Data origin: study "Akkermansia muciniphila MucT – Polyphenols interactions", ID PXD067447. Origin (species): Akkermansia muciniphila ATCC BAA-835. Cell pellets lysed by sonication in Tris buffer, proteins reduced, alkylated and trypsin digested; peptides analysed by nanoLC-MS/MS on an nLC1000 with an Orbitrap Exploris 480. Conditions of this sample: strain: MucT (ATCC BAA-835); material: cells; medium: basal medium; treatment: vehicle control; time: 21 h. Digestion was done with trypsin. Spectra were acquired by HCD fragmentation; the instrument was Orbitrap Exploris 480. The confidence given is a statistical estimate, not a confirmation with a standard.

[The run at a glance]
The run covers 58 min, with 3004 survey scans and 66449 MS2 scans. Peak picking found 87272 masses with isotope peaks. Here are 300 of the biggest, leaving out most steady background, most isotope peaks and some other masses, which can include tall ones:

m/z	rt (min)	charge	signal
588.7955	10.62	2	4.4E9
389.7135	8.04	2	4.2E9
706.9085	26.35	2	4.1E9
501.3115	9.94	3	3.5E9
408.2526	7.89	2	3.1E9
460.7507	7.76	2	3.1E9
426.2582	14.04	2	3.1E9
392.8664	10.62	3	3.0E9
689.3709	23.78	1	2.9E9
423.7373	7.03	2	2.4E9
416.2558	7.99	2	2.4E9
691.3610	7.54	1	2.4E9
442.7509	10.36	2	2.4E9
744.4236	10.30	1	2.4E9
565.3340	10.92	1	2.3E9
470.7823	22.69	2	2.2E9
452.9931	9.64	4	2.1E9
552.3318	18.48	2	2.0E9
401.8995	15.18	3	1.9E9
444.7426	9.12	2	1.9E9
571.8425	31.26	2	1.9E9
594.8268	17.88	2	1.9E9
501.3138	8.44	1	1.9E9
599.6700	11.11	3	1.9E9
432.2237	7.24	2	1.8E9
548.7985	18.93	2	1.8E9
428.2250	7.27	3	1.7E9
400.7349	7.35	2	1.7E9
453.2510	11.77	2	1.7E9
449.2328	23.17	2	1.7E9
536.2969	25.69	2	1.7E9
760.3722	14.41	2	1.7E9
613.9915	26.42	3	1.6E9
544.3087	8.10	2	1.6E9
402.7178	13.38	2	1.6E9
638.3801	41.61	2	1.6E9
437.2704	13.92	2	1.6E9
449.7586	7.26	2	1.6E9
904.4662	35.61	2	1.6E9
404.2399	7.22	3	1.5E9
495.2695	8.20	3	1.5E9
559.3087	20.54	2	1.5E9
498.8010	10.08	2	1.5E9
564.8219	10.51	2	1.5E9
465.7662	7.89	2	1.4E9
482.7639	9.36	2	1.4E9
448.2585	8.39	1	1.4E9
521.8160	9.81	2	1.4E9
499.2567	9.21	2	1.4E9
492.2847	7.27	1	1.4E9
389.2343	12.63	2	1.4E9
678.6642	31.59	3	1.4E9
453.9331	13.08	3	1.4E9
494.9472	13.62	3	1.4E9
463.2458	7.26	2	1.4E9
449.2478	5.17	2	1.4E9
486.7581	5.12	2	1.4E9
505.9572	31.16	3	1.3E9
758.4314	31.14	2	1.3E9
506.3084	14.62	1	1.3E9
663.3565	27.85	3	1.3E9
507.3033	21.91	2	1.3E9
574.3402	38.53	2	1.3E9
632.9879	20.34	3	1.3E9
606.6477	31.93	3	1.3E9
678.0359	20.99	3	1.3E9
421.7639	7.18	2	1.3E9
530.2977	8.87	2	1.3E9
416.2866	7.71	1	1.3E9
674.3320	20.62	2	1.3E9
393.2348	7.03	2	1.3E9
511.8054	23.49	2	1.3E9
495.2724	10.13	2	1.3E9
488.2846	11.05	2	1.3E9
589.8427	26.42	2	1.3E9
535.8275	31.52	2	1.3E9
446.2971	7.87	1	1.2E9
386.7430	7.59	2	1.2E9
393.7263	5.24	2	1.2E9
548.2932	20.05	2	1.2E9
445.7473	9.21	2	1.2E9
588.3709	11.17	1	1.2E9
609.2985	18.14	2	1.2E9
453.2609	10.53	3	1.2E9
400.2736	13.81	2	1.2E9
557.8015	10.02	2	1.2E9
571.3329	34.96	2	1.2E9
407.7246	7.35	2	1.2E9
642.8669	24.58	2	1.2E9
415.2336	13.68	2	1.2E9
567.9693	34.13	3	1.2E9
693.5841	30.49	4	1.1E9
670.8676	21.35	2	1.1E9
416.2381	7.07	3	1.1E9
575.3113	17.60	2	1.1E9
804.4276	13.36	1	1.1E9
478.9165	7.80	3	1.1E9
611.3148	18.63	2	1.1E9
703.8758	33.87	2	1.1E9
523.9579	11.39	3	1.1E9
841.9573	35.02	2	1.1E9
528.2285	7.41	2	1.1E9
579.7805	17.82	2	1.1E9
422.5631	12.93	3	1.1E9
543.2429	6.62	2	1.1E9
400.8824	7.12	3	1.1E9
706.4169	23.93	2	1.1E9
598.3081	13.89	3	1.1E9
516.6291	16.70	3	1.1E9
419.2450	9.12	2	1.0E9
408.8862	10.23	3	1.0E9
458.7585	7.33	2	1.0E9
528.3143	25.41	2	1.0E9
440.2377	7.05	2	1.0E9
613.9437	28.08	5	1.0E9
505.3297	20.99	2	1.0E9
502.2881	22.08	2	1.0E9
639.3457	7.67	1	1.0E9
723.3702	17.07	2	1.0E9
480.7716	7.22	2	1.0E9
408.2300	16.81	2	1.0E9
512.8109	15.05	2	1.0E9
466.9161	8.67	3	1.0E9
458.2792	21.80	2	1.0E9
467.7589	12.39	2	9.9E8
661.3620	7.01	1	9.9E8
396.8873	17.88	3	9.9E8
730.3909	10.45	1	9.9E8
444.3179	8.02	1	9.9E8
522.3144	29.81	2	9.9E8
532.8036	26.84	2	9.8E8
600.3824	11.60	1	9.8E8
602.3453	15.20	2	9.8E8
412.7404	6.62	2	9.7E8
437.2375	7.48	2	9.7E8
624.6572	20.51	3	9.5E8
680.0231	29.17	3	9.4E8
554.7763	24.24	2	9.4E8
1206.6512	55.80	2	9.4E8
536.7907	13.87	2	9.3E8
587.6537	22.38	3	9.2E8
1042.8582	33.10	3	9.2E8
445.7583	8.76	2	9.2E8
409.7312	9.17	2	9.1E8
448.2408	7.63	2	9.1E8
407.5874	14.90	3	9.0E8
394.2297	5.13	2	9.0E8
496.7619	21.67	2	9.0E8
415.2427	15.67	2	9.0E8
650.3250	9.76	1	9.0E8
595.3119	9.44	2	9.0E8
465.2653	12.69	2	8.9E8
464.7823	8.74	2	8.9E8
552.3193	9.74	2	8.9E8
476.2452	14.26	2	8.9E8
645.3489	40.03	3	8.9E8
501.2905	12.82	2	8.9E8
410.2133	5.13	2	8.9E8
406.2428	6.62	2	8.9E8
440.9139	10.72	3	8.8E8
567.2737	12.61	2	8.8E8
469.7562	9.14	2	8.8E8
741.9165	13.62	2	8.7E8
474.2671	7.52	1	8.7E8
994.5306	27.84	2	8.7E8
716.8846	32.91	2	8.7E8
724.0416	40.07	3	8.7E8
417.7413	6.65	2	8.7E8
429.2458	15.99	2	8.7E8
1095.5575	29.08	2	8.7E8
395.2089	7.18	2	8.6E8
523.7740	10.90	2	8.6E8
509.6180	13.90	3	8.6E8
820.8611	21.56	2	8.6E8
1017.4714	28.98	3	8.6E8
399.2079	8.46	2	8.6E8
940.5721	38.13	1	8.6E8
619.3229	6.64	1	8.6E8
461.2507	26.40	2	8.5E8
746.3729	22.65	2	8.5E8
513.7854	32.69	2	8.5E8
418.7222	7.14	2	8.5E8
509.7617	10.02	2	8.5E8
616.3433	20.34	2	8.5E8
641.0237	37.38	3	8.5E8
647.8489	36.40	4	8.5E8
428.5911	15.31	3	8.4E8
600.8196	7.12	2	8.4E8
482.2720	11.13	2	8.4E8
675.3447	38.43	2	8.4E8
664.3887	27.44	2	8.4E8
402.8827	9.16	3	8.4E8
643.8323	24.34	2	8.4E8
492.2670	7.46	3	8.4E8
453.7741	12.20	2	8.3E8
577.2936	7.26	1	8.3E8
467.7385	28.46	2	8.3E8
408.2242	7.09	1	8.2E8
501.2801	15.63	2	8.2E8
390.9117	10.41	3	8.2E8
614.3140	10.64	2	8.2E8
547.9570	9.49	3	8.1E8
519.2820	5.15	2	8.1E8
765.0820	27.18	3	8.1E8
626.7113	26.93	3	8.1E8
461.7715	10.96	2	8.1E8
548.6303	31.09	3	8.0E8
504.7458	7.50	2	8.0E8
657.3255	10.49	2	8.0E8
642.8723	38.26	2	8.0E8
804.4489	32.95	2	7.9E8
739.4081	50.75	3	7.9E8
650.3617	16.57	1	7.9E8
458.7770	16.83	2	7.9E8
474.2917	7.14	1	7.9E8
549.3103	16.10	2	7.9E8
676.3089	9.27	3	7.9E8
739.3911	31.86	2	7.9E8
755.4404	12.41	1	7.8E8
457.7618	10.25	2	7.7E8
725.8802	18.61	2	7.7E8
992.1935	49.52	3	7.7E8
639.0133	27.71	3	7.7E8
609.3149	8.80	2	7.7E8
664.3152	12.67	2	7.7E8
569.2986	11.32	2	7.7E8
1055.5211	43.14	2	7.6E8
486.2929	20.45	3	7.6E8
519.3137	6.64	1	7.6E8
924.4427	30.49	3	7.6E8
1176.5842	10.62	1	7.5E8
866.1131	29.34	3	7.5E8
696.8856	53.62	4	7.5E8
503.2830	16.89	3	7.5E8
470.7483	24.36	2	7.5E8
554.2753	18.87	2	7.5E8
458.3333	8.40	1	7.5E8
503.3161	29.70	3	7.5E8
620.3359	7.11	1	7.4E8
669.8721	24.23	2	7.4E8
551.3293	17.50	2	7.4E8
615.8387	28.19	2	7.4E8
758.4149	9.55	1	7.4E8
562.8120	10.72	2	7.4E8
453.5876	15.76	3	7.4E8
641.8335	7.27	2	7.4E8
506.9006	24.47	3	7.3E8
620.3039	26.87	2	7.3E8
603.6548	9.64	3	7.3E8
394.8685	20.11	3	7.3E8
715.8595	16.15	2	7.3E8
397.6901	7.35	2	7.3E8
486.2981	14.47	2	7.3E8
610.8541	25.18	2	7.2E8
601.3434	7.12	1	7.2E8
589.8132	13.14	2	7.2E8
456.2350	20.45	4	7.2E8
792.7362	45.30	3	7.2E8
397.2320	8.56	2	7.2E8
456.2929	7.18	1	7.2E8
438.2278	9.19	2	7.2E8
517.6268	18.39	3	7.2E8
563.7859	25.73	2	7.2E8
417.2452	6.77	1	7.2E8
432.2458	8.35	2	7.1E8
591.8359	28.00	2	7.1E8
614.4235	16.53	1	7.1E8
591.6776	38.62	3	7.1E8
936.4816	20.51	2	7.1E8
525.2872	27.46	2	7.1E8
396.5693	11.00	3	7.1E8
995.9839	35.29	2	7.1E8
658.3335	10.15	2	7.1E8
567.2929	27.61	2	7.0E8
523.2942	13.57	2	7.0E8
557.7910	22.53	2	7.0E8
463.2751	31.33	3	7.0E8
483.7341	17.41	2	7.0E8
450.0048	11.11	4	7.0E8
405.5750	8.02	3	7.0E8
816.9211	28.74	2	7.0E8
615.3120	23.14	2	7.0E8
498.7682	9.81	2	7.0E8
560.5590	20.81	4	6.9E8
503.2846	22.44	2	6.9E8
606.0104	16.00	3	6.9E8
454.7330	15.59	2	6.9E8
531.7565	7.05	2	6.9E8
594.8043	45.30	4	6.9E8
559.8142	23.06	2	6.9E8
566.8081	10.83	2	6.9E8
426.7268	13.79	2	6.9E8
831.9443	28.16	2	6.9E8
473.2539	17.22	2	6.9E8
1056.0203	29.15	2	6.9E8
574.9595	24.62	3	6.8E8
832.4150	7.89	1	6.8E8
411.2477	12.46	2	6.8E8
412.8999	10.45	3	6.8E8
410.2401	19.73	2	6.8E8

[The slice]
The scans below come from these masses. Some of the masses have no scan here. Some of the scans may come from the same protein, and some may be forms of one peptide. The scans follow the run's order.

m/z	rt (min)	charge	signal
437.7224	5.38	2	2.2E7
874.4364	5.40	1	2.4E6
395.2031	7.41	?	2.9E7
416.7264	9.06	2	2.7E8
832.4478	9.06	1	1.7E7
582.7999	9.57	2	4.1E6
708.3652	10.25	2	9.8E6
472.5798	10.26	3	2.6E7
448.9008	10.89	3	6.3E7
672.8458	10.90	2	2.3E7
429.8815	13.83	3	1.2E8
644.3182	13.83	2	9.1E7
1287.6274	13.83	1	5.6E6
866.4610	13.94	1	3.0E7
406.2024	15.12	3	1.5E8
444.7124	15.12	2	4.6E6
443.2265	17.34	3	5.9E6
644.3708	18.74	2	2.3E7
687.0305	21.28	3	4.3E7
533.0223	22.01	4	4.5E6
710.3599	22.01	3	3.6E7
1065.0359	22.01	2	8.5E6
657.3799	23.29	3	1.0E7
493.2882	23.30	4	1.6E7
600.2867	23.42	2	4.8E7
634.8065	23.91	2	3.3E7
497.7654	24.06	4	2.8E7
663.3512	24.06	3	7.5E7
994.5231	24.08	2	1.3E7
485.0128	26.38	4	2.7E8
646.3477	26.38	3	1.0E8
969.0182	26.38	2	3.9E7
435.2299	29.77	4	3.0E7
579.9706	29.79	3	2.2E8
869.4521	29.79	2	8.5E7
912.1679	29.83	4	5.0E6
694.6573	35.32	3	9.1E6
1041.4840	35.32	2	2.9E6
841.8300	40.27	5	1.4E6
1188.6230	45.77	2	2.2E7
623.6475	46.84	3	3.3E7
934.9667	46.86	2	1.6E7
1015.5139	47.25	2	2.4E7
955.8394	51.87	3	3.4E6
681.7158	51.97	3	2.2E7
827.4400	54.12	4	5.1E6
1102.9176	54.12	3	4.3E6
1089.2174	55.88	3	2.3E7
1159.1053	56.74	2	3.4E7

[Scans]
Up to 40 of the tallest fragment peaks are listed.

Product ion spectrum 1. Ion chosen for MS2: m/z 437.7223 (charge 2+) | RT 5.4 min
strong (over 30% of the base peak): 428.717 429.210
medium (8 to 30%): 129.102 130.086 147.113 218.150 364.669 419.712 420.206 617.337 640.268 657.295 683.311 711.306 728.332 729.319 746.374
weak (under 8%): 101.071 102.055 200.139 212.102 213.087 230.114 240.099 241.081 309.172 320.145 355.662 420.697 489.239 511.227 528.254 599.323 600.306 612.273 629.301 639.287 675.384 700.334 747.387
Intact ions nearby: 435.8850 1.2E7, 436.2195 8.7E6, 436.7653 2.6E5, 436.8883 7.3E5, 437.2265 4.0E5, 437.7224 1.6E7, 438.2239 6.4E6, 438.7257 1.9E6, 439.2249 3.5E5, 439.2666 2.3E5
Peptide: QENREAK, 99%
Peaks accounted for: 101.071 a1, 102.055 Imm-E, 129.102 y1-H2O, 130.086 y1-NH3, 147.113 y1, 200.139 y2-H2O, 218.150 y2, 230.114 a2, 240.099 b2-H2O, 241.081 b2-NH3, 309.172 y5^2, 320.145 b5-H2O^2, 355.662 b6-H2O^2, 364.669 b6^2, 428.717 precursor-H2O^2, 429.210 precursor-NH3^2, 511.227 b4-NH3, 528.254 b4, 599.323 y5-H2O, 600.306 y5-NH3, 617.337 y5, 629.301 a5, 639.287 b5-H2O, 640.268 b5-NH3, 657.295 b5, 700.334 a6, 711.306 b6-NH3, 728.332 b6, 746.374 y6

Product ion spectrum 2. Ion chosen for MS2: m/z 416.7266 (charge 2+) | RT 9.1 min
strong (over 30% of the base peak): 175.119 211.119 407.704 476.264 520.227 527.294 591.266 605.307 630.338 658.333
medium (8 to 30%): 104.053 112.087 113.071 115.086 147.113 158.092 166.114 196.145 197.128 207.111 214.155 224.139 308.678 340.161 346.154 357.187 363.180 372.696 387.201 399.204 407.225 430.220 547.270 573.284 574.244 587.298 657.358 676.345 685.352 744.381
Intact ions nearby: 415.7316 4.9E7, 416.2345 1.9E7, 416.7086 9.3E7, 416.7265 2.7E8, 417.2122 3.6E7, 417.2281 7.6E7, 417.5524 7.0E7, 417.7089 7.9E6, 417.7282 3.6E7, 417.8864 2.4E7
Peptide: ARELGMR, 99%
Peaks accounted for: 104.053 Imm-M, 112.087 Imm-R-NH3, 158.092 y1-NH3, 175.119 y1, 211.119 b2-NH3, 340.161 b3-NH3, 346.154 y3-NH3, 357.187 b3, 363.180 y3, 372.696 y6-NH3^2, 476.264 y4, 527.294 b5, 587.298 y5-H2O, 605.307 y5, 630.338 a6, 658.333 b6, 744.381 y6-NH3

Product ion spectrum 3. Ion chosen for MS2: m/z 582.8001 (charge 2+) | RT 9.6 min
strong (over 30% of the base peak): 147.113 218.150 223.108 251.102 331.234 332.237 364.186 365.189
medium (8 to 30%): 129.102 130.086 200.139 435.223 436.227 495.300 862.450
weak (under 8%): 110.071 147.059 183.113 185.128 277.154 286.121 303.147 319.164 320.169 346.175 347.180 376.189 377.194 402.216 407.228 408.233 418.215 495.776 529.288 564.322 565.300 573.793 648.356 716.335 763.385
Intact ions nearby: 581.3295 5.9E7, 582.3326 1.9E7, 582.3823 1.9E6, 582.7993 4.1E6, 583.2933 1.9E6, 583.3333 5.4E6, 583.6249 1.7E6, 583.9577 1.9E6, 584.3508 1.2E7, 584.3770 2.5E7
Peptide: C[Propionamide]KVDGTLTEK, 75%
Peaks accounted for: 129.102 y1-H2O, 130.086 y1-NH3, 147.059 a1, 147.113 y1, 286.121 b2-NH3, 303.147 b2, 402.216 b3, 495.776 y9^2, 573.793 precursor-H2O^2, 648.356 y6, 763.385 y7, 862.450 y8

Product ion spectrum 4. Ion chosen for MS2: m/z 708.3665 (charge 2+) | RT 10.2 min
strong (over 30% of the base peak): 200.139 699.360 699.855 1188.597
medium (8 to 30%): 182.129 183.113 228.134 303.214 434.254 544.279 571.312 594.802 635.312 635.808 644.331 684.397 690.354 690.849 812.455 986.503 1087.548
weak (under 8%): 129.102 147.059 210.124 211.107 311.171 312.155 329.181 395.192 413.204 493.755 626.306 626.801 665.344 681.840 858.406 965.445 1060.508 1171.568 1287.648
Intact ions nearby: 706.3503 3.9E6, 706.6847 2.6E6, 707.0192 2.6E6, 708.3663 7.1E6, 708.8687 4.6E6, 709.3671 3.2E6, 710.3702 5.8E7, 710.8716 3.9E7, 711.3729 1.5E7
Peptide: QVTTC[Propionamide]QLHMRK, 90%
Peaks accounted for: 129.102 y1-H2O, 200.139 a2, 210.124 b2-H2O, 211.107 b2-NH3, 228.134 b2, 303.214 y2, 311.171 b3-H2O, 312.155 b3-NH3, 329.181 b3, 413.204 b4-NH3, 434.254 y3, 493.755 y7^2, 544.279 y8^2, 571.312 y4, 594.802 y9^2, 626.306 b10-H2O^2, 626.801 b10-NH3^2, 635.312 b10^2, 635.808 b10^2+i, 644.331 y10^2, 684.397 y5, 699.360 precursor-H2O^2, 699.855 precursor-NH3^2, 812.455 y6, 965.445 b8-NH3, 986.503 y7, 1087.548 y8, 1171.568 y9-NH3, 1188.597 y9

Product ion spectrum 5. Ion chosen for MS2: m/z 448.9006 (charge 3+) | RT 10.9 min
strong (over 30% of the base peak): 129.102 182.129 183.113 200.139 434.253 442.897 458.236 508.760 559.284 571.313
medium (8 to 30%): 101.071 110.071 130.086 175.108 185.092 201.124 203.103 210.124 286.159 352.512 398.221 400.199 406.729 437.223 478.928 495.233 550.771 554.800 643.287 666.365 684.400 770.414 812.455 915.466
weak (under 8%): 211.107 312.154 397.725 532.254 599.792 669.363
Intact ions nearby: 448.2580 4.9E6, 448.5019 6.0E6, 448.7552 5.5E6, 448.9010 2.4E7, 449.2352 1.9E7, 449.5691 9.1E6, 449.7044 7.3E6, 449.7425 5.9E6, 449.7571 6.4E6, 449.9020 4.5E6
Against scan 4, this peptide measures about 71.04 Da lighter. Shared peaks include that scan's y3, y4, y5 and y6. Shifted by that mass, divided by the ion's charge: scan 4's b10^2 to 599.792, y7 to 915.466, y7^2 to 458.236, y8^2 to 508.760, y9^2 to 559.284.
Peptide: QVTTCQLHMRK, 99%
Peaks accounted for: 101.071 a1, 110.071 Imm-H, 129.102 y1-H2O, 130.086 y1-NH3, 175.108 TT-CO internal, 183.113 VT-H2O internal, 185.092 TT-H2O internal, 200.139 a2, 201.124 VT internal, 203.103 TT internal, 210.124 b2-H2O, 211.107 b2-NH3, 286.159 y4^2, 312.154 b3-NH3, 398.221 y6-NH3^2, 406.729 y6^2, 434.253 y3, 442.897 precursor-H2O^3, 458.236 y7^2, 508.760 y8^2, 550.771 y9-NH3^2, 559.284 y9^2, 571.313 y4, 599.792 b10^2, 643.287 b6-H2O, 684.400 y5, 812.455 y6, 915.466 y7

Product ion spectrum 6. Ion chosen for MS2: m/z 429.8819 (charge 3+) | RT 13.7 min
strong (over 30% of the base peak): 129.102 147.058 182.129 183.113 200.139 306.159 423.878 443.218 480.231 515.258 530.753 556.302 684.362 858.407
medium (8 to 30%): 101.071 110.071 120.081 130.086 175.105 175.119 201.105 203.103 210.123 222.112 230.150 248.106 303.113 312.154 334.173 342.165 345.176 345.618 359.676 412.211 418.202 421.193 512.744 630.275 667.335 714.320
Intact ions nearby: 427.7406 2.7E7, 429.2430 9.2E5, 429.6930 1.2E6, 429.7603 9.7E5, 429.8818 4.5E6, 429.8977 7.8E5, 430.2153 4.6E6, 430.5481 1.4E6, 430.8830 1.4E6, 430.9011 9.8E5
Against scan 4, the neutral mass is about 128.09 Da lighter. Shifted by that mass: that scan's y2 to 175.119 (y1 here), y3 to 306.159 (y2 here), y4 to 443.218 (y3 here), y5 to 556.302 (y4 here), y6 to 684.362 (y5 here).
Peptide: QVTTC[Propionamide]QLHMR, 90%
Peaks accounted for: 101.071 a1, 110.071 Imm-H, 175.119 y1, 200.139 a2, 203.103 TT internal, 210.123 b2-H2O, 222.112 y3^2, 303.113 C[Propionamide]Q internal, 306.159 y2, 312.154 b3-NH3, 334.173 y5-NH3^2, 421.193 y6-NH3^2, 423.878 precursor-H2O^3, 443.218 y3, 480.231 y7^2, 530.753 y8^2, 556.302 y4, 667.335 y5-NH3, 684.362 y5, 714.320 b6-H2O, 858.407 y6

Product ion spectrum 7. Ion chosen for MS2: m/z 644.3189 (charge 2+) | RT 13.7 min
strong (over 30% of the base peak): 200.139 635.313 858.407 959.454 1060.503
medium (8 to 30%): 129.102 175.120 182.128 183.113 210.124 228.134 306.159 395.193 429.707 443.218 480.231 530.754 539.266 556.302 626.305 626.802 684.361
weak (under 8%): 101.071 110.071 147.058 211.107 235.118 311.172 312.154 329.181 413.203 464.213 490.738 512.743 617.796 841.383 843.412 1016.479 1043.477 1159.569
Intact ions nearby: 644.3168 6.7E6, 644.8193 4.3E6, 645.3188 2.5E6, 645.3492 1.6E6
The same neutral mass as scan 6, in a different charge state and at about the same time. Recurring here: that scan's y1, y2, y3, y4, y5, y6, y7^2 and y8^2.
Peptide: QVTTC[Propionamide]QLHMR, 90%
Peaks accounted for: 101.071 a1, 110.071 Imm-H, 175.120 y1, 200.139 a2, 210.124 b2-H2O, 211.107 b2-NH3, 228.134 b2, 306.159 y2, 311.172 b3-H2O, 312.154 b3-NH3, 329.181 b3, 413.203 b4-NH3, 429.707 y6^2, 443.218 y3, 480.231 y7^2, 530.754 y8^2, 556.302 y4, 635.313 precursor-H2O^2, 684.361 y5, 841.383 y6-NH3, 858.407 y6, 959.454 y7, 1043.477 y8-NH3, 1060.503 y8, 1159.569 y9

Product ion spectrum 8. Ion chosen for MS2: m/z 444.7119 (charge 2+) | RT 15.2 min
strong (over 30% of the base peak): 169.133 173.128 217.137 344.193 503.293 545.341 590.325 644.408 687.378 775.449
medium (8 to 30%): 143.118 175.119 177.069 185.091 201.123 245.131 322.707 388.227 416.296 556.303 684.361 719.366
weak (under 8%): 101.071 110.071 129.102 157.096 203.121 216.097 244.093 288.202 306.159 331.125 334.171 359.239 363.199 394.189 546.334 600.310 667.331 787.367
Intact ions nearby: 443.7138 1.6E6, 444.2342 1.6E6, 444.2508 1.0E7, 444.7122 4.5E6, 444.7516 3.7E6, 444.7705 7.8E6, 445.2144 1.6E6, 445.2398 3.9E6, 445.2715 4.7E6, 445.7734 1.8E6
Against scan 7, the neutral mass is about 399.21 Da lighter. The peaks in common include scan 7's y1, y2, y4 and y5.
Peptide: TCQLHMR, 90%
Peaks accounted for: 101.071 Imm-Q, 110.071 Imm-H, 175.119 y1, 177.069 a2, 306.159 y2, 334.171 y5-NH3^2, 394.189 y6^2, 556.303 y4, 667.331 y5-NH3, 684.361 y5, 787.367 y6

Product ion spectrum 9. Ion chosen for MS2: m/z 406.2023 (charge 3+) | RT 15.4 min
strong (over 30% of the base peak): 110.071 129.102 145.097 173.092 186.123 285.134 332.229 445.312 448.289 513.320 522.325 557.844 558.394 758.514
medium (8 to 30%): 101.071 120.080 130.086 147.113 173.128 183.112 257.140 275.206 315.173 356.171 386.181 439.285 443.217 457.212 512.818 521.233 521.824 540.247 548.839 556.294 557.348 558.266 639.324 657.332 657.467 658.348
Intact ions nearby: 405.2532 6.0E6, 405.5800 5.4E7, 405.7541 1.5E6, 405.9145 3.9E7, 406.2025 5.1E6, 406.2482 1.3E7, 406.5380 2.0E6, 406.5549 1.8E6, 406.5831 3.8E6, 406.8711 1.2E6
Peptide: QVTTCQLHMR, 60%
Peaks accounted for: 101.071 a1, 110.071 Imm-H, 443.217 y3, 556.294 y4
Looks chimeric with: TAFHTVILGKK [z=3] - 147.113 y1, 173.092 b2, 275.206 y2, 332.229 y3, 445.312 y4, 558.266 b5, 558.394 y5, 657.332 b6, 657.467 y6, 758.514 y7

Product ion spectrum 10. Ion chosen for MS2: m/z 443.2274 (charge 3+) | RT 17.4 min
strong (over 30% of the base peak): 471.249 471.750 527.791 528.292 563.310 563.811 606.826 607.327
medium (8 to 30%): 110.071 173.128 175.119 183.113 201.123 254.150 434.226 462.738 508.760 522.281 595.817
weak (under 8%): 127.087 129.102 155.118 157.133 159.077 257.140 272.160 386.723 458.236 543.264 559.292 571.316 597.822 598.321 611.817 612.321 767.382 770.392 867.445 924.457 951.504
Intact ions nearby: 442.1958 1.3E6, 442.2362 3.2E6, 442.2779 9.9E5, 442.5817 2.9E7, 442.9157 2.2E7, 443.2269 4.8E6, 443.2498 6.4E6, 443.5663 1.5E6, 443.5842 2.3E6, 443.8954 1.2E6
Compared with scan 5, the neutral mass is about 17.02 Da lighter. Recurring here: scan 5's y4, y7^2, y8^2 and y9^2.
Peptide: [Gln->pyro-Glu]-QVTTCQLHMRK, 90%
Peaks accounted for: 110.071 Imm-H, 129.102 y1-H2O, 183.113 a2, 458.236 y7^2, 508.760 y8^2, 559.292 y9^2, 571.316 y4

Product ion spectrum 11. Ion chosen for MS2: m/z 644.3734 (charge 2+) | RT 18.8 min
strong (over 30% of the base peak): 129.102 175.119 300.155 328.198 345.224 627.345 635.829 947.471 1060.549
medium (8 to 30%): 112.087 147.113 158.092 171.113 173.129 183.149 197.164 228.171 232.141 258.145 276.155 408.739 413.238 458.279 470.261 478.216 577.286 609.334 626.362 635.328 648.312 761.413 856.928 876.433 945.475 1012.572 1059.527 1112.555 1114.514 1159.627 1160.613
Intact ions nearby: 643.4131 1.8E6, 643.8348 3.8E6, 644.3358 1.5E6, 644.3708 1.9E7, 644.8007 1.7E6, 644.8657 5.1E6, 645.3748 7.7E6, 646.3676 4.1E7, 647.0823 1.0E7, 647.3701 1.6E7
Peptide: unassigned
Several fragments fit a peptide of similar m/z: KVLADLAVSDEK [z=2] - 147.113 y1, 228.171 b2, 276.155 y2, 478.216 y4, 577.286 y5, 876.433 y8, 947.471 y9, 1012.572 b10, 1060.549 y10, 1159.627 y11

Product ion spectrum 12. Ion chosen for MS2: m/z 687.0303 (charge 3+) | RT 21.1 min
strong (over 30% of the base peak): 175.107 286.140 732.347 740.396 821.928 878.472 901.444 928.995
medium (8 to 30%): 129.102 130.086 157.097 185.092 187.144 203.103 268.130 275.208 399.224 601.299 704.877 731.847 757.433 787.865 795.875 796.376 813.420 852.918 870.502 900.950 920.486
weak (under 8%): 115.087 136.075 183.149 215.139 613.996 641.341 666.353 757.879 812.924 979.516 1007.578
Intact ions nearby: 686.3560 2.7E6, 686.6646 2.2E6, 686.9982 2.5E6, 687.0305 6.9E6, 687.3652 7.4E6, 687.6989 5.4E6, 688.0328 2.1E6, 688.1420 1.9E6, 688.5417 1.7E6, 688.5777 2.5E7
Peptide: TTTLYAC[Propionamide]LNHINRPDKK, 70%
Peaks accounted for: 129.102 y1-H2O, 130.086 y1-NH3, 136.075 Imm-Y, 175.107 a2, 185.092 b2-H2O, 187.144 TL-CO internal, 203.103 b2, 215.139 TL internal, 275.208 y2, 286.140 b3-H2O, 399.224 b4-H2O, 704.877 y11^2, 740.396 y12^2, 757.433 y6, 812.924 y13-H2O^2, 813.420 y13-NH3^2, 821.928 y13^2, 878.472 y14^2, 920.486 y15-NH3^2, 928.995 y15^2, 979.516 y16^2, 1007.578 y8

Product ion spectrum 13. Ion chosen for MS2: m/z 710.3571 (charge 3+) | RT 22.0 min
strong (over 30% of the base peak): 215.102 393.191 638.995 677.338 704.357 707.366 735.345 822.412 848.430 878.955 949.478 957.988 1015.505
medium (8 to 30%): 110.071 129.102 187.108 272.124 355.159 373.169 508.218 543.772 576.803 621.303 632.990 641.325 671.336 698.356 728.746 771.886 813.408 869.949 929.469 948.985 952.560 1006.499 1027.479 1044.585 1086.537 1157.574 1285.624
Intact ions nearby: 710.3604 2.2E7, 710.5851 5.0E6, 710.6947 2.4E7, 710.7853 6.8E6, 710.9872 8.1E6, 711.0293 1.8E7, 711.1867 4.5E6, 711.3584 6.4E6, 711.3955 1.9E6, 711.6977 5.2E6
Peptide: VDGTLTEKQAHTLNIDMSR, 90%
Peaks accounted for: 110.071 Imm-H, 187.108 a2, 215.102 b2, 272.124 b3, 355.159 b4-H2O, 373.169 b4, 393.191 y3, 508.218 y4, 543.772 y9^2, 621.303 y5, 638.995 y17^3, 641.325 b12^2, 677.338 y18^3, 698.356 y12-H2O^2, 704.357 precursor-H2O^3, 707.366 y12^2, 735.345 y6, 771.886 y13^2, 813.408 y14-H2O^2, 822.412 y14^2, 848.430 y7, 869.949 y15-H2O^2, 878.955 y15^2, 929.469 y16^2, 948.985 y17-H2O^2, 949.478 y8, 957.988 y17^2, 1006.499 y18-H2O^2, 1015.505 y18^2, 1086.537 y9, 1157.574 y10, 1285.624 y11

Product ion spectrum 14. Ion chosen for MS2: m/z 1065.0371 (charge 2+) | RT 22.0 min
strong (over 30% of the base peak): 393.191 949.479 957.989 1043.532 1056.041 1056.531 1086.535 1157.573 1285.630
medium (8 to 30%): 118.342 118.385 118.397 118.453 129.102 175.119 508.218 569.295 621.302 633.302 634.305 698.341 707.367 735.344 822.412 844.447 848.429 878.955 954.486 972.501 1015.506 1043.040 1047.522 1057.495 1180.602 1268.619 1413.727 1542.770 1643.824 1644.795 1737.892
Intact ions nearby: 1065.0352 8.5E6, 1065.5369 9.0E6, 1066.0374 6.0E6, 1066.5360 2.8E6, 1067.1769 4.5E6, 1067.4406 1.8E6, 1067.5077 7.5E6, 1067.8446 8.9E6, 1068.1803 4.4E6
Same neutral mass as scan 13, in a different charge state and at about the same time. The peaks in common include scan 13's y9, y10, y11, y12^2, y14^2, y15^2, y17^2 and y18^2.
Peptide: VDGTLTEKQAHTLNIDMSR, 99%
Peaks accounted for: 175.119 y1, 393.191 y3, 508.218 y4, 569.295 b6-H2O, 621.302 y5, 698.341 b7-H2O, 707.367 y12^2, 735.344 y6, 822.412 y14^2, 844.447 b8, 848.429 y7, 878.955 y15^2, 949.479 y8, 954.486 b9-H2O, 957.989 y17^2, 972.501 b9, 1015.506 y18^2, 1043.532 b10, 1056.041 precursor-H2O^2, 1056.531 precursor-NH3^2, 1086.535 y9, 1157.573 y10, 1180.602 b11, 1285.630 y11, 1413.727 y12, 1542.770 y13, 1643.824 y14

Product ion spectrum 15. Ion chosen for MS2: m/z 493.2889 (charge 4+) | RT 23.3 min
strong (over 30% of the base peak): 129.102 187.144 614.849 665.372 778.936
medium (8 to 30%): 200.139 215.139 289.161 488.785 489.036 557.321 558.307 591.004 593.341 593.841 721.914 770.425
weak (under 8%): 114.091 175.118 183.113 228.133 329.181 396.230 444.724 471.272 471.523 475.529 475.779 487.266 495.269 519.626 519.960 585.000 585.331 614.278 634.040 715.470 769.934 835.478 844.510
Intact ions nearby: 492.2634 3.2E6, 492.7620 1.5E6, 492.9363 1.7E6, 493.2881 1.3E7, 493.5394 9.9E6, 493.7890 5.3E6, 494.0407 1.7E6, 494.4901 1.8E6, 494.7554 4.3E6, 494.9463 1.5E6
Peptide: AKTLNLTLKVWRQENR, 99%
Peaks accounted for: 175.118 y1, 183.113 b2-NH3, 187.144 TL-CO internal, 200.139 b2, 215.139 TL internal, 228.133 LN internal, 289.161 y2, 329.181 TLN internal, 444.724 y6^2, 475.529 y15^4, 475.779 y15^4+i, 488.785 precursor-H2O^4, 489.036 precursor-H2O^4+i, 519.626 y12^3, 519.960 y12^3+i, 557.321 y13^3, 558.307 y8^2, 591.004 y14^3, 614.849 y9^2, 665.372 y10^2, 721.914 y11^2, 769.934 y12-H2O^2, 770.425 y12-NH3^2, 778.936 y12^2, 835.478 y13^2

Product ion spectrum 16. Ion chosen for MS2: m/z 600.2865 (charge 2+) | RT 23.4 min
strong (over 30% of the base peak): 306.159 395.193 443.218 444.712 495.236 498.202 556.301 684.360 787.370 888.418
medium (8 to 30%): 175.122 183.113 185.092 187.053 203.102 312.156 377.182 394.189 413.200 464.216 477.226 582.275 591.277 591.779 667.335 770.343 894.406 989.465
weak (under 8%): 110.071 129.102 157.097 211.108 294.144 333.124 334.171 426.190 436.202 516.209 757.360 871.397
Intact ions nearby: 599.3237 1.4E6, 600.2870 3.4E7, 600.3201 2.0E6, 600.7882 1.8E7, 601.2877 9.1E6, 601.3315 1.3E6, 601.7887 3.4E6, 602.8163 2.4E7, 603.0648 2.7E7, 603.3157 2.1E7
Against scan 10, this peptide measures about 128.10 Da lighter. Shifted by that mass, divided by the ion's charge: that scan's y4 to 443.218 (y3 here), y7^2 to 394.189 (y6^2 here), y8^2 to 444.712 (y7^2 here), y9^2 to 495.236 (y8^2 here).
Peptide: [Gln->pyro-Glu]-QVTTCQLHMR, 99%
Peaks accounted for: 110.071 Imm-H, 183.113 a2, 185.092 TT-H2O internal, 203.102 TT internal, 211.108 b2, 294.144 b3-H2O, 306.159 y2, 312.156 b3, 333.124 TCQ internal, 334.171 y5-NH3^2, 394.189 y6^2, 395.193 b4-H2O, 413.200 b4, 426.190 y3-NH3, 436.202 y7-NH3^2, 443.218 y3, 444.712 y7^2, 495.236 y8^2, 498.202 b5-H2O, 516.209 b5, 556.301 y4, 591.277 precursor-H2O^2, 591.779 precursor-NH3^2, 667.335 y5-NH3, 684.360 y5, 757.360 b7, 770.343 y6-NH3, 787.370 y6, 871.397 y7-NH3, 888.418 y7, 894.406 b8, 989.465 y8

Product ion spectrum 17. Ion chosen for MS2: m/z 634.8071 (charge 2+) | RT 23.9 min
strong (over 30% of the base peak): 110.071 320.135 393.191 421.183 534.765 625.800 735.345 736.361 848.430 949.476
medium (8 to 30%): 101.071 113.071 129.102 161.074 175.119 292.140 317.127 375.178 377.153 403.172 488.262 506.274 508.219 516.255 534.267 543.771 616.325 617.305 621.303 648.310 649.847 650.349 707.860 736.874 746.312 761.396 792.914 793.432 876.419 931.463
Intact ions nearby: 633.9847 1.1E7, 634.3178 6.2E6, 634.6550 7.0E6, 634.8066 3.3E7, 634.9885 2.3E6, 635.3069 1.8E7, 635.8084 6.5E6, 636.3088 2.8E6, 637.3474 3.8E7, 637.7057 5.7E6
Relative to scan 13, this peptide measures about 860.45 Da lighter. Shared peaks include that scan's y3, y4, y5, y6, y7, y8 and y9^2.
Peptide: [Gln->pyro-Glu]-QAHTLNIDMSR, 99%
Peaks accounted for: 101.071 Imm-Q, 110.071 Imm-H, 175.119 y1, 292.140 a3, 320.135 b3, 375.178 y3-H2O, 393.191 y3, 403.172 b4-H2O, 421.183 b4, 506.274 a5, 508.219 y4, 516.255 b5-H2O, 534.267 b5, 534.765 y9-H2O^2, 543.771 y9^2, 621.303 y5, 625.800 precursor-H2O^2, 648.310 b6, 735.345 y6, 761.396 b7, 848.430 y7, 876.419 b8, 931.463 y8-H2O, 949.476 y8

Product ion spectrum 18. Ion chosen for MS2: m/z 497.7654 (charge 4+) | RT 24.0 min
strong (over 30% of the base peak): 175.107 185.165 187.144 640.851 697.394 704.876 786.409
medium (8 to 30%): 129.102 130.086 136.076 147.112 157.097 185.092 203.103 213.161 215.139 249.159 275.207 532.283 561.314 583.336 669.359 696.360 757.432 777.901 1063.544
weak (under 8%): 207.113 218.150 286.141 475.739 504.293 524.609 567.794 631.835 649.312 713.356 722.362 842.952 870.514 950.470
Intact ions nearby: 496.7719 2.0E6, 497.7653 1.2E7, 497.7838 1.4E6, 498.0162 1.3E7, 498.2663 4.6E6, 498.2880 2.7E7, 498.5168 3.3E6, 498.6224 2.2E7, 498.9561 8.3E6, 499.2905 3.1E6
Peptide: TTTLYACLNHINRPDKK, 99%
Peaks accounted for: 129.102 y1-H2O, 130.086 y1-NH3, 136.076 Imm-Y, 147.112 y1, 175.107 a2, 185.092 b2-H2O, 187.144 TL-CO internal, 203.103 b2, 215.139 TL internal, 275.207 y2, 286.141 b3-H2O, 504.293 y8^2, 524.609 y13^3, 561.314 y9^2, 669.359 y11^2, 696.360 y12-NH3^2, 704.876 y12^2, 757.432 y6, 777.901 y13-NH3^2, 786.409 y13^2, 842.952 y14^2, 870.514 y7

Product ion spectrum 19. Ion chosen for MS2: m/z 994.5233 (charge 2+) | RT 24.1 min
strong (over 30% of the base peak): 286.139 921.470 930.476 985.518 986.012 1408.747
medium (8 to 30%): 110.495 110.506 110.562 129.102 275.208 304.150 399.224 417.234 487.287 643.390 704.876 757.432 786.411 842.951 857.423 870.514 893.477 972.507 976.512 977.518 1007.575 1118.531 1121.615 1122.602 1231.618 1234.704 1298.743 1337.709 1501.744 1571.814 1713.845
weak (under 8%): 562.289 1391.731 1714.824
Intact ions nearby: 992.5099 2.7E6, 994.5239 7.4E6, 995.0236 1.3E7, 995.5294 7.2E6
The same neutral mass as scan 18, at another charge and at about the same time. Shared peaks include scan 18's y2, y6, y7, y12^2, y13^2 and y14^2.
Peptide: TTTLYACLNHINRPDKK, 99%
Peaks accounted for: 129.102 y1-H2O, 275.208 y2, 286.139 b3-H2O, 304.150 b3, 399.224 b4-H2O, 417.234 b4, 487.287 y4, 562.289 b5-H2O, 643.390 y5, 704.876 y12^2, 757.432 y6, 786.411 y13^2, 842.951 y14^2, 857.423 b15^2, 870.514 y7, 893.477 y15^2, 921.470 b16^2, 985.518 precursor-H2O^2, 986.012 precursor-NH3^2, 1007.575 y8, 1118.531 b10, 1121.615 y9, 1231.618 b11, 1234.704 y10, 1337.709 y11, 1391.731 y12-NH3, 1408.747 y12, 1571.814 y13, 1713.845 b15

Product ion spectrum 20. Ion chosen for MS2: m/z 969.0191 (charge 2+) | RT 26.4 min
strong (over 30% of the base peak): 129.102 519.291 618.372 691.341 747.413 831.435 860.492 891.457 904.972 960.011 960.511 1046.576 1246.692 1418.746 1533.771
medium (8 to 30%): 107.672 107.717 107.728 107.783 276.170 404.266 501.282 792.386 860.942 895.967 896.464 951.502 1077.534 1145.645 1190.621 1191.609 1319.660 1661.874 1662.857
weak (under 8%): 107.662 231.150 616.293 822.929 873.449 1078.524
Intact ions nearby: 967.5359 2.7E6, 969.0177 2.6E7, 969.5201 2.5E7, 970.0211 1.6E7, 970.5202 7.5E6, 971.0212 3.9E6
Peptide: KFKDGDTVWIEPFRAK, 99%
Peaks accounted for: 129.102 y1-H2O, 276.170 b2, 404.266 b3, 501.282 b4-H2O, 519.291 b4, 618.372 y5, 691.341 b6, 747.413 y6, 792.386 b7, 822.929 y14-NH3^2, 831.435 y14^2, 860.492 y7, 873.449 b8-H2O, 891.457 b8, 895.967 b15^2, 896.464 y15-NH3^2, 904.972 y15^2, 960.011 precursor-H2O^2, 960.511 precursor-NH3^2, 1046.576 y8, 1077.534 b9, 1145.645 y9, 1190.621 b10, 1246.692 y10, 1319.660 b11, 1418.746 y12, 1533.771 y13, 1661.874 y14

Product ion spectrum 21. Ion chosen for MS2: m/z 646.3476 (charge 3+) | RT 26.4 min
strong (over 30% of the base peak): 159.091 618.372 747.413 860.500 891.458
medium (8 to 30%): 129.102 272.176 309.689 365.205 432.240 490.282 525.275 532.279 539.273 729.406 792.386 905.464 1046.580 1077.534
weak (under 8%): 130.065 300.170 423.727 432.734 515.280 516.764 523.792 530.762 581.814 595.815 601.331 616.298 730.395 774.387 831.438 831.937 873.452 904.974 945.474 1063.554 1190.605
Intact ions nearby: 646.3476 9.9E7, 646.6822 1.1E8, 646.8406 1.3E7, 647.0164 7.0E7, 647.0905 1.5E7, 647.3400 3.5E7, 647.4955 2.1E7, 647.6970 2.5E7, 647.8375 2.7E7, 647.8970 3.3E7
Same neutral mass as scan 20, in a different charge state and at about the same time. The peaks in common include that scan's b9, b10, y5, y6, y7, y8, y14^2 and y15^2.
Peptide: KFKDGDTVWIEPFRAK, 90%
Peaks accounted for: 129.102 y1-H2O, 159.091 Imm-W, 272.176 WI-CO internal, 300.170 WI internal, 309.689 y5^2, 365.205 y6-H2O^2, 515.280 y8-NH3^2, 523.792 y8^2, 530.762 b9-NH3^2, 539.273 b9^2, 595.815 b10^2, 618.372 y5, 729.406 y6-H2O, 730.395 y6-NH3, 747.413 y6, 774.387 b7-H2O, 792.386 b7, 831.438 y14^2, 831.937 y14^2+i, 860.500 y7, 873.452 b8-H2O, 891.458 b8, 904.974 y15^2, 1046.580 y8, 1077.534 b9, 1190.605 b10

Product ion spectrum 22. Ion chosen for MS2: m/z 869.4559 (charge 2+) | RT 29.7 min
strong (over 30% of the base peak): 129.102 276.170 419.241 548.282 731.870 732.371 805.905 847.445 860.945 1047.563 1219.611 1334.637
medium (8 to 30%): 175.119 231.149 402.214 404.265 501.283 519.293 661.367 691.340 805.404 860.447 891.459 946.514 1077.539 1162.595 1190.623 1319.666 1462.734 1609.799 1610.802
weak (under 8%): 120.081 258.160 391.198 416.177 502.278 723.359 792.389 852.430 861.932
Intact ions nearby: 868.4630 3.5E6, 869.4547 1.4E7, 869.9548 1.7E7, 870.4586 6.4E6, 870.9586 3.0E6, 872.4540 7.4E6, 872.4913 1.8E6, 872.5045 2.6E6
Compared with scan 21, the neutral mass is about 199.12 Da lighter. The peaks in common include scan 21's b7, b8, b9 and b10. Shifted by that mass, divided by the ion's charge: scan 21's y5 to 419.241 (y3 here), y6 to 548.282 (y4 here), y7 to 661.367 (y5 here), y8 to 847.445 (y6 here), y14^2 to 731.870 (y12^2 here).
Peptide: KFKDGDTVWIEPFR, 99%
Peaks accounted for: 120.081 Imm-F, 175.119 y1, 258.160 b2-H2O, 276.170 b2, 391.198 FKD internal, 402.214 y3-NH3, 404.265 b3, 416.177 KDGD internal, 419.241 y3, 501.283 b4-H2O, 519.293 b4, 548.282 y4, 661.367 y5, 691.340 b6, 723.359 y12-NH3^2, 731.870 y12^2, 732.371 y12^2+i, 792.389 b7, 805.404 y13^2, 805.905 y13^2+i, 847.445 y6, 860.447 precursor-H2O^2, 860.945 precursor-NH3^2, 891.459 b8, 946.514 y7, 1047.563 y8, 1077.539 b9, 1162.595 y9, 1190.623 b10, 1219.611 y10, 1319.666 b11, 1334.637 y11, 1462.734 y12, 1609.799 y13, 1610.802 y13+i

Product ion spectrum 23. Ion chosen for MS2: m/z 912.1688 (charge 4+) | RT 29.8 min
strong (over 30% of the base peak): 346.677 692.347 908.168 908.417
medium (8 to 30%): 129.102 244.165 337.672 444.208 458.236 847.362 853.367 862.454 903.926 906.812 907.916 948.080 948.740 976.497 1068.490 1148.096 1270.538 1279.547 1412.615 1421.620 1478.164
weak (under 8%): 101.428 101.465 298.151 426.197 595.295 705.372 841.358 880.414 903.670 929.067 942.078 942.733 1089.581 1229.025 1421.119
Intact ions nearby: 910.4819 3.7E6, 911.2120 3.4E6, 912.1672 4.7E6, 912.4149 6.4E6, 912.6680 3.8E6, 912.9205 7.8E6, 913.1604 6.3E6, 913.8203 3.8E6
Peptide: no reliable match

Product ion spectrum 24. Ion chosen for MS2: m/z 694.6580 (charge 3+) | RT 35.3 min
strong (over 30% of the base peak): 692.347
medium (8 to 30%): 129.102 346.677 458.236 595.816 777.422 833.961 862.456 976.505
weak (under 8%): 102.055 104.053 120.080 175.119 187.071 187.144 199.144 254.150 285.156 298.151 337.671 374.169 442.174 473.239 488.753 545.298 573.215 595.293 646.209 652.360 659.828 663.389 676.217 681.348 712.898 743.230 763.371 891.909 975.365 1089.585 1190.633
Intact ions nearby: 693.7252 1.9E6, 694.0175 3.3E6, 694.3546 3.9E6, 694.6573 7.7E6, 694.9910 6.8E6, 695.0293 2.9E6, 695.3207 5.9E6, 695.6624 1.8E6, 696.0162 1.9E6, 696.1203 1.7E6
Peptide: EGICGM[Oxidation]CS[Dehydrated]LTINGIPHGPER, 85%
Peaks accounted for: 102.055 a1, 104.053 Imm-M, 175.119 y1, 187.071 b2, 285.156 ING internal, 298.151 y5^2, 337.671 y6-H2O^2, 346.677 y6^2, 442.174 b5-H2O, 458.236 y4, 488.753 y9^2, 545.298 y10^2, 595.293 y5, 595.816 y11^2, 652.360 y12^2, 692.347 y6, 862.456 y8, 891.909 y17^2, 975.365 b10-H2O, 976.505 y9, 1089.585 y10, 1190.633 y11

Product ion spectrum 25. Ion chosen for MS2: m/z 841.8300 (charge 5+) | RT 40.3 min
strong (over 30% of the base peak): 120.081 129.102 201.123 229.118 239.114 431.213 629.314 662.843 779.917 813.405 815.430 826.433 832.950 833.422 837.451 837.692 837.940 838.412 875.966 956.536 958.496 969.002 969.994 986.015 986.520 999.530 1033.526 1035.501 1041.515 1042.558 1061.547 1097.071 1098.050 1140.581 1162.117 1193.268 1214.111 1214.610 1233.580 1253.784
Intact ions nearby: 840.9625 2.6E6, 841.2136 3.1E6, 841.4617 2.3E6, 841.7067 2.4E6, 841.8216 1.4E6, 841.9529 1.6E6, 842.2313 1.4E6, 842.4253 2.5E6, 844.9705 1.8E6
Peptide: no reliable match

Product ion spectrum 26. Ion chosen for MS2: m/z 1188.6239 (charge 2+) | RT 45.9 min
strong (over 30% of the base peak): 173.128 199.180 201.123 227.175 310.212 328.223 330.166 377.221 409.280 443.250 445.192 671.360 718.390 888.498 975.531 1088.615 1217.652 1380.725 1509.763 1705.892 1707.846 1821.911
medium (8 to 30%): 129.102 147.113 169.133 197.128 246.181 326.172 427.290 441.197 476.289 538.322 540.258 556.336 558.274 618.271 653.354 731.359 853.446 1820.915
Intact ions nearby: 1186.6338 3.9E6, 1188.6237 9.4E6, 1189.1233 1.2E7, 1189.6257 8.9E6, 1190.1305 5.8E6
Peptide: IITVEDPVEYELSGINQVMVK, 99%
Peaks accounted for: 129.102 y1-H2O, 147.113 y1, 169.133 PV-CO internal, 173.128 TV-CO internal, 197.128 PV internal, 199.180 a2, 201.123 TV internal, 227.175 b2, 246.181 y2, 310.212 b3-H2O, 326.172 PVE internal, 328.223 b3, 330.166 TVE internal, 377.221 y3, 409.280 b4-H2O, 427.290 b4, 441.197 VEDP internal, 443.250 ITVE internal, 445.192 TVED internal, 476.289 y4, 538.322 b5-H2O, 556.336 b5, 653.354 b6-H2O, 671.360 b6, 718.390 y6, 731.359 PVEYEL internal, 853.446 y15^2, 888.498 y8, 975.531 y9, 1088.615 y10, 1217.652 y11, 1380.725 y12, 1509.763 y13, 1705.892 y15, 1820.915 y16, 1821.911 y16+i

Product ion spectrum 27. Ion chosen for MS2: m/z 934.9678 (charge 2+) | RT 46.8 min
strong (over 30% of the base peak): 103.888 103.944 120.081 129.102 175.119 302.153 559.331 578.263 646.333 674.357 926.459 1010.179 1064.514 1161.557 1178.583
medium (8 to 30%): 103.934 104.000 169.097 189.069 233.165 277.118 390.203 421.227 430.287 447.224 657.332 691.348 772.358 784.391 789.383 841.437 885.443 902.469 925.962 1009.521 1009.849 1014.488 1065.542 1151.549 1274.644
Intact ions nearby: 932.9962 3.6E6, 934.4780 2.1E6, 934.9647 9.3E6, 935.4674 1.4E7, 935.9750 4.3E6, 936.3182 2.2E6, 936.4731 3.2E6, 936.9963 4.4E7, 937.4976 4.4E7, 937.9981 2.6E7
Peptide: MGLFEIFEIDDEVRR, 99%
Peaks accounted for: 120.081 Imm-F, 175.119 y1, 189.069 b2, 277.118 FE internal, 302.153 b3, 390.203 LFE internal, 430.287 y3, 447.224 GLFE internal, 559.331 y4, 578.263 b5, 646.333 y10^2, 657.332 y5-NH3, 674.357 y5, 691.348 b6, 772.358 y6-NH3, 784.391 y12^2, 789.383 y6, 885.443 y7-NH3, 902.469 y7, 925.962 precursor-H2O^2, 926.459 precursor-H2O^2+i, 1014.488 y8-NH3, 1161.557 y9-NH3, 1178.583 y9, 1274.644 y10-NH3

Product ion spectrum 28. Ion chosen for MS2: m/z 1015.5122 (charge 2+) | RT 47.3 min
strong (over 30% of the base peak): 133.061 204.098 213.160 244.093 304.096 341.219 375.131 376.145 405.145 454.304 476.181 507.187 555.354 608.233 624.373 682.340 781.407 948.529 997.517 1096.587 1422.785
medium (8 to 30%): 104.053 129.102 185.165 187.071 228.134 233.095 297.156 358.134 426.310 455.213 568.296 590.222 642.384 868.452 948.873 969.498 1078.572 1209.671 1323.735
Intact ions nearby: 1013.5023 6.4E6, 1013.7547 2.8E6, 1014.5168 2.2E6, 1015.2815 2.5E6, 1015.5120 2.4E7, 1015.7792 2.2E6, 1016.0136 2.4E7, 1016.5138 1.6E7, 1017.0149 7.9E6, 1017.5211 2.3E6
Peptide: VLAGLTSPEEVLNVTMGDAN, 99%
Peaks accounted for: 104.053 Imm-M, 133.061 y1, 185.165 a2, 187.071 y2-NH3, 204.098 y2, 213.160 b2, 228.134 LN internal, 233.095 TM internal, 244.093 GDA internal, 304.096 MGD internal, 341.219 b4, 358.134 y4-H2O, 375.131 MGDA internal, 376.145 y4, 405.145 TMGD internal, 426.310 a5, 454.304 b5, 455.213 PEEV internal, 507.187 y5, 555.354 b6, 568.296 PEEVL internal, 590.222 y6-H2O, 608.233 y6, 624.373 b7-H2O, 642.384 b7, 682.340 PEEVLN internal, 997.517 b10, 1078.572 b11-H2O, 1096.587 b11, 1209.671 b12, 1422.785 b14

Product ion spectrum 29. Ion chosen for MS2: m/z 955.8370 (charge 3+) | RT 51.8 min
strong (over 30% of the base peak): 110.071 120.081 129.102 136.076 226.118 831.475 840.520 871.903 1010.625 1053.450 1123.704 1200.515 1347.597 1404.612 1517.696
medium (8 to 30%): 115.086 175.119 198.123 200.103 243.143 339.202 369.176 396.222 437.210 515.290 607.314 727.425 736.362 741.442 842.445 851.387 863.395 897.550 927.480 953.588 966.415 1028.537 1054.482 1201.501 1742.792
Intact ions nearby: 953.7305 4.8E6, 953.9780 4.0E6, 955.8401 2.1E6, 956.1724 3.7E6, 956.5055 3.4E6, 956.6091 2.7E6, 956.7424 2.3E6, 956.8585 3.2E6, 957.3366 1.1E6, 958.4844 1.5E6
Peptide: ILDKSALVLGLPQLGFFSDDEAVFDR, 99%
Peaks accounted for: 120.081 Imm-F, 175.119 y1, 198.123 PQ-CO internal, 226.118 PQ internal, 339.202 LPQ internal, 396.222 GLPQ internal, 437.210 y3, 607.314 y5, 736.362 y6, 741.442 b7, 840.520 b8, 851.387 y7, 863.395 y15-NH3^2, 871.903 y15^2, 953.588 b9, 966.415 y8, 1010.625 b10, 1053.450 y9, 1123.704 b11, 1200.515 y10, 1347.597 y11, 1404.612 y12, 1517.696 y13, 1742.792 y15

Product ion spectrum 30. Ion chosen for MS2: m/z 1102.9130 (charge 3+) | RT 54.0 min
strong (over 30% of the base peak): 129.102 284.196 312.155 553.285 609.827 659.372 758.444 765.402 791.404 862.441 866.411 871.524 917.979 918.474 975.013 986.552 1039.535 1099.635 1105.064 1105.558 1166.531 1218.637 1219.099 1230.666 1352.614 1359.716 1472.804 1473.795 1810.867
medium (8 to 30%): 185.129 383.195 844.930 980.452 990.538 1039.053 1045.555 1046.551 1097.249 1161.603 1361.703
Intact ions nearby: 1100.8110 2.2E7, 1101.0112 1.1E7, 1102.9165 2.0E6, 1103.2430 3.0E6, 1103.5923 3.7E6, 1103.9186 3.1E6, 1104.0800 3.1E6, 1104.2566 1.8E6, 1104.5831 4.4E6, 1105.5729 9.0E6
Peptide: GRIETYAAKDIPVDASFLEMLDIVNEGLVK, 90%
Peaks accounted for: 129.102 y1-H2O, 312.155 PVD internal, 383.195 PVDA internal, 553.285 b10^2, 609.827 b11^2, 659.372 y6, 758.444 y7, 765.402 b14^2, 791.404 b7, 862.441 b8, 871.524 y8, 986.552 y9, 990.538 b9, 1099.635 y10, 1105.558 b10, 1218.637 b11, 1230.666 y11, 1359.716 y12, 1472.804 y13

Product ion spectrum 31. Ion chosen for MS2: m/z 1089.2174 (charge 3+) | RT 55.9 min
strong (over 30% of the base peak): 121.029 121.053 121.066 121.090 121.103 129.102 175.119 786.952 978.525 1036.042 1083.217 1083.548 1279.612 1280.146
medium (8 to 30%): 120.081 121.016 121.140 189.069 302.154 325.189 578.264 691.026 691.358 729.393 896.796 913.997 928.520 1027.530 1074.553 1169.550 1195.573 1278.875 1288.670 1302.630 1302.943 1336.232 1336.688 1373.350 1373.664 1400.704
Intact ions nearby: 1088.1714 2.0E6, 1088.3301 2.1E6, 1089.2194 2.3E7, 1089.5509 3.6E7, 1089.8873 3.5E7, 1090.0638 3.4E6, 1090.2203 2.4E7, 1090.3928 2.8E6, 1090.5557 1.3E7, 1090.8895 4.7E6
Relative to scan 27, this peptide measures about 1396.71 Da heavier. Recurring here: that scan's b2, b3, b5, b6 and y1.
Peptide: MGLFEIFEIDDEVRRMINENLTSPQLR, 90%
Peaks accounted for: 120.081 Imm-F, 175.119 y1, 189.069 b2, 302.154 b3, 578.264 b5, 691.358 b6, 913.997 y15^2, 928.520 y8, 978.525 y16^2, 1027.530 y17-NH3^2, 1036.042 y17^2, 1083.217 precursor-H2O^3, 1083.548 precursor-NH3^3, 1169.550 b19^2, 1195.573 b10, 1400.704 y23-NH3^2

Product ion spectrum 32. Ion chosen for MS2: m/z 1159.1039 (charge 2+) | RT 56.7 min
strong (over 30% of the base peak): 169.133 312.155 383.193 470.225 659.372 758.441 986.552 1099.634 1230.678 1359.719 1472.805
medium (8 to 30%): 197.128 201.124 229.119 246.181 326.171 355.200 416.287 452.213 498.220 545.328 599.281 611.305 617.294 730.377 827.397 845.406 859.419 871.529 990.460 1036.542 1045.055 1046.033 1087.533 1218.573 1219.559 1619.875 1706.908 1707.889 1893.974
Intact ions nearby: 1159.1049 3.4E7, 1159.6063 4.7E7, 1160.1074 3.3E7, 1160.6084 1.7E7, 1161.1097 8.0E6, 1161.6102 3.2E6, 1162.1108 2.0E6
Against scan 30, this peptide measures about 989.52 Da lighter. Recurring here: scan 30's y6, y7, y8, y9, y10, y11, y12 and y13. Moved by the same mass: that scan's b11 to 229.119 (b2 here).
Peptide: DIPVDASFLEMLDIVNEGLVK, 99%
Peaks accounted for: 169.133 PV-CO internal, 197.128 PV internal, 201.124 a2, 229.119 b2, 246.181 y2, 312.155 PVD internal, 326.171 b3, 383.193 PVDA internal, 416.287 y4, 470.225 PVDAS internal, 545.328 y5, 611.305 b6, 617.294 PVDASF internal, 659.372 y6, 758.441 y7, 827.397 b8-H2O, 845.406 b8, 871.529 y8, 986.552 y9, 1036.542 y19-NH3^2, 1045.055 y19^2, 1087.533 b10, 1099.634 y10, 1218.573 b11, 1230.678 y11, 1359.719 y12, 1472.805 y13, 1619.875 y14, 1706.908 y15

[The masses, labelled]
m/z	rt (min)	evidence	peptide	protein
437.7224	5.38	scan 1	QENREAK	4Fe-4S ferredoxin iron-sulfur binding domain protein (B2UQS8)
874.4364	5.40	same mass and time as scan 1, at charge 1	QENREAK	4Fe-4S ferredoxin iron-sulfur binding domain protein (B2UQS8)
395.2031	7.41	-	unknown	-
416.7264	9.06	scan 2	ARELGMR	Type II secretion system protein E (B2ULL9)
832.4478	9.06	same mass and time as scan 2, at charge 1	ARELGMR	Type II secretion system protein E (B2ULL9)
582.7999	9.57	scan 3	C[Propionamide]KVDGTLTEK (uncertain)	Type II secretion system protein E (B2ULL9), if the peptide is right
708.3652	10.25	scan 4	QVTTC[Propionamide]QLHMRK	4Fe-4S ferredoxin iron-sulfur binding domain protein (B2UQS8)
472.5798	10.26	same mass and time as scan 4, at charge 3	QVTTC[Propionamide]QLHMRK	4Fe-4S ferredoxin iron-sulfur binding domain protein (B2UQS8)
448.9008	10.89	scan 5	QVTTCQLHMRK	4Fe-4S ferredoxin iron-sulfur binding domain protein (B2UQS8)
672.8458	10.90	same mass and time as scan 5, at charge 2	QVTTCQLHMRK	4Fe-4S ferredoxin iron-sulfur binding domain protein (B2UQS8)
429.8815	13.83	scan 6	QVTTC[Propionamide]QLHMR	4Fe-4S ferredoxin iron-sulfur binding domain protein (B2UQS8)
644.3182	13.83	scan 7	QVTTC[Propionamide]QLHMR	4Fe-4S ferredoxin iron-sulfur binding domain protein (B2UQS8)
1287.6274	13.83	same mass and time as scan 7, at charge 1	QVTTC[Propionamide]QLHMR	4Fe-4S ferredoxin iron-sulfur binding domain protein (B2UQS8)
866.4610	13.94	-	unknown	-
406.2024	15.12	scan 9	QVTTCQLHMR (uncertain)	4Fe-4S ferredoxin iron-sulfur binding domain protein (B2UQS8), if the peptide is right
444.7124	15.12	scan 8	TCQLHMR	4Fe-4S ferredoxin iron-sulfur binding domain protein (B2UQS8)
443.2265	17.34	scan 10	[Gln->pyro-Glu]-QVTTCQLHMRK	4Fe-4S ferredoxin iron-sulfur binding domain protein (B2UQS8)
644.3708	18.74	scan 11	unknown	-
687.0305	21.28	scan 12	TTTLYAC[Propionamide]LNHINRPDKK (uncertain)	Type II secretion system protein E (B2ULL9), if the peptide is right
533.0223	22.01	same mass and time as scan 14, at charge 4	VDGTLTEKQAHTLNIDMSR	Type II secretion system protein E (B2ULL9)
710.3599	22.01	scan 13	VDGTLTEKQAHTLNIDMSR	Type II secretion system protein E (B2ULL9)
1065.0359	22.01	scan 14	VDGTLTEKQAHTLNIDMSR	Type II secretion system protein E (B2ULL9)
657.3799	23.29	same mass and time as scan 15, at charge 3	AKTLNLTLKVWRQENR	4Fe-4S ferredoxin iron-sulfur binding domain protein (B2UQS8)
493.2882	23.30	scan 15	AKTLNLTLKVWRQENR	4Fe-4S ferredoxin iron-sulfur binding domain protein (B2UQS8)
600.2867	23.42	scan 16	[Gln->pyro-Glu]-QVTTCQLHMR	4Fe-4S ferredoxin iron-sulfur binding domain protein (B2UQS8)
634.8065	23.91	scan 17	[Gln->pyro-Glu]-QAHTLNIDMSR	Type II secretion system protein E (B2ULL9)
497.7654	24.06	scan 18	TTTLYACLNHINRPDKK	Type II secretion system protein E (B2ULL9)
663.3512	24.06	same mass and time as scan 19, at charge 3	TTTLYACLNHINRPDKK	Type II secretion system protein E (B2ULL9)
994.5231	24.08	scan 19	TTTLYACLNHINRPDKK	Type II secretion system protein E (B2ULL9)
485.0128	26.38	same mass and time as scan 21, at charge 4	KFKDGDTVWIEPFRAK	4Fe-4S ferredoxin iron-sulfur binding domain protein (B2UQS8)
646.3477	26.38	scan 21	KFKDGDTVWIEPFRAK	4Fe-4S ferredoxin iron-sulfur binding domain protein (B2UQS8)
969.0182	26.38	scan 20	KFKDGDTVWIEPFRAK	4Fe-4S ferredoxin iron-sulfur binding domain protein (B2UQS8)
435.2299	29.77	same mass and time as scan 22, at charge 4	KFKDGDTVWIEPFR	4Fe-4S ferredoxin iron-sulfur binding domain protein (B2UQS8)
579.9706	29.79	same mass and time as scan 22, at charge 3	KFKDGDTVWIEPFR	4Fe-4S ferredoxin iron-sulfur binding domain protein (B2UQS8)
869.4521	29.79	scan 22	KFKDGDTVWIEPFR	4Fe-4S ferredoxin iron-sulfur binding domain protein (B2UQS8)
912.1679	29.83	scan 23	unknown	-
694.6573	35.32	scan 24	EGICGM[Oxidation]CS[Dehydrated]LTINGIPHGPER	4Fe-4S ferredoxin iron-sulfur binding domain protein (B2UQS8)
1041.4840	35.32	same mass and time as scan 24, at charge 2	EGICGM[Oxidation]CS[Dehydrated]LTINGIPHGPER	4Fe-4S ferredoxin iron-sulfur binding domain protein (B2UQS8)
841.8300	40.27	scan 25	unknown	-
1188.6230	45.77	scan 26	IITVEDPVEYELSGINQVMVK	Type II secretion system protein E (B2ULL9)
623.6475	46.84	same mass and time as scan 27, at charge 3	MGLFEIFEIDDEVRR	Type II secretion system protein E (B2ULL9)
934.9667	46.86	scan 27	MGLFEIFEIDDEVRR	Type II secretion system protein E (B2ULL9)
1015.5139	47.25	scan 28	VLAGLTSPEEVLNVTMGDAN	Type II secretion system protein E (B2ULL9)
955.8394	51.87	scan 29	ILDKSALVLGLPQLGFFSDDEAVFDR	Type II secretion system protein E (B2ULL9)
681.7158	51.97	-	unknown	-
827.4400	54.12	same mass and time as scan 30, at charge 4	GRIETYAAKDIPVDASFLEMLDIVNEGLVK	4Fe-4S ferredoxin iron-sulfur binding domain protein (B2UQS8)
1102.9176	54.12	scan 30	GRIETYAAKDIPVDASFLEMLDIVNEGLVK	4Fe-4S ferredoxin iron-sulfur binding domain protein (B2UQS8)
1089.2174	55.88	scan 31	MGLFEIFEIDDEVRRMINENLTSPQLR	Type II secretion system protein E (B2ULL9)
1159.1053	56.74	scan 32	DIPVDASFLEMLDIVNEGLVK	4Fe-4S ferredoxin iron-sulfur binding domain protein (B2UQS8)

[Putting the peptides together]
- Scans 1, 4, 5, 6, 7, 8, 10, 15, 16, 20, 21, 22, 24, 30 and 32: 10 peptides of 4Fe-4S ferredoxin iron-sulfur binding domain protein (Amuc_0984, B2UQS8). These scans cover residues 2-50 and 64-109 of its 255 residues. Scan 9 may belong here too.
- Scans 2, 13, 14, 17, 18, 19, 26, 27, 28, 29 and 31: 9 peptides of Type II secretion system protein E (Amuc_1586, B2ULL9). These scans cover residues 264-289, 309-346, 440-458, 482-508, 511-517 and 527-546 of its 546 residues. Scans 3 and 12 may belong here too.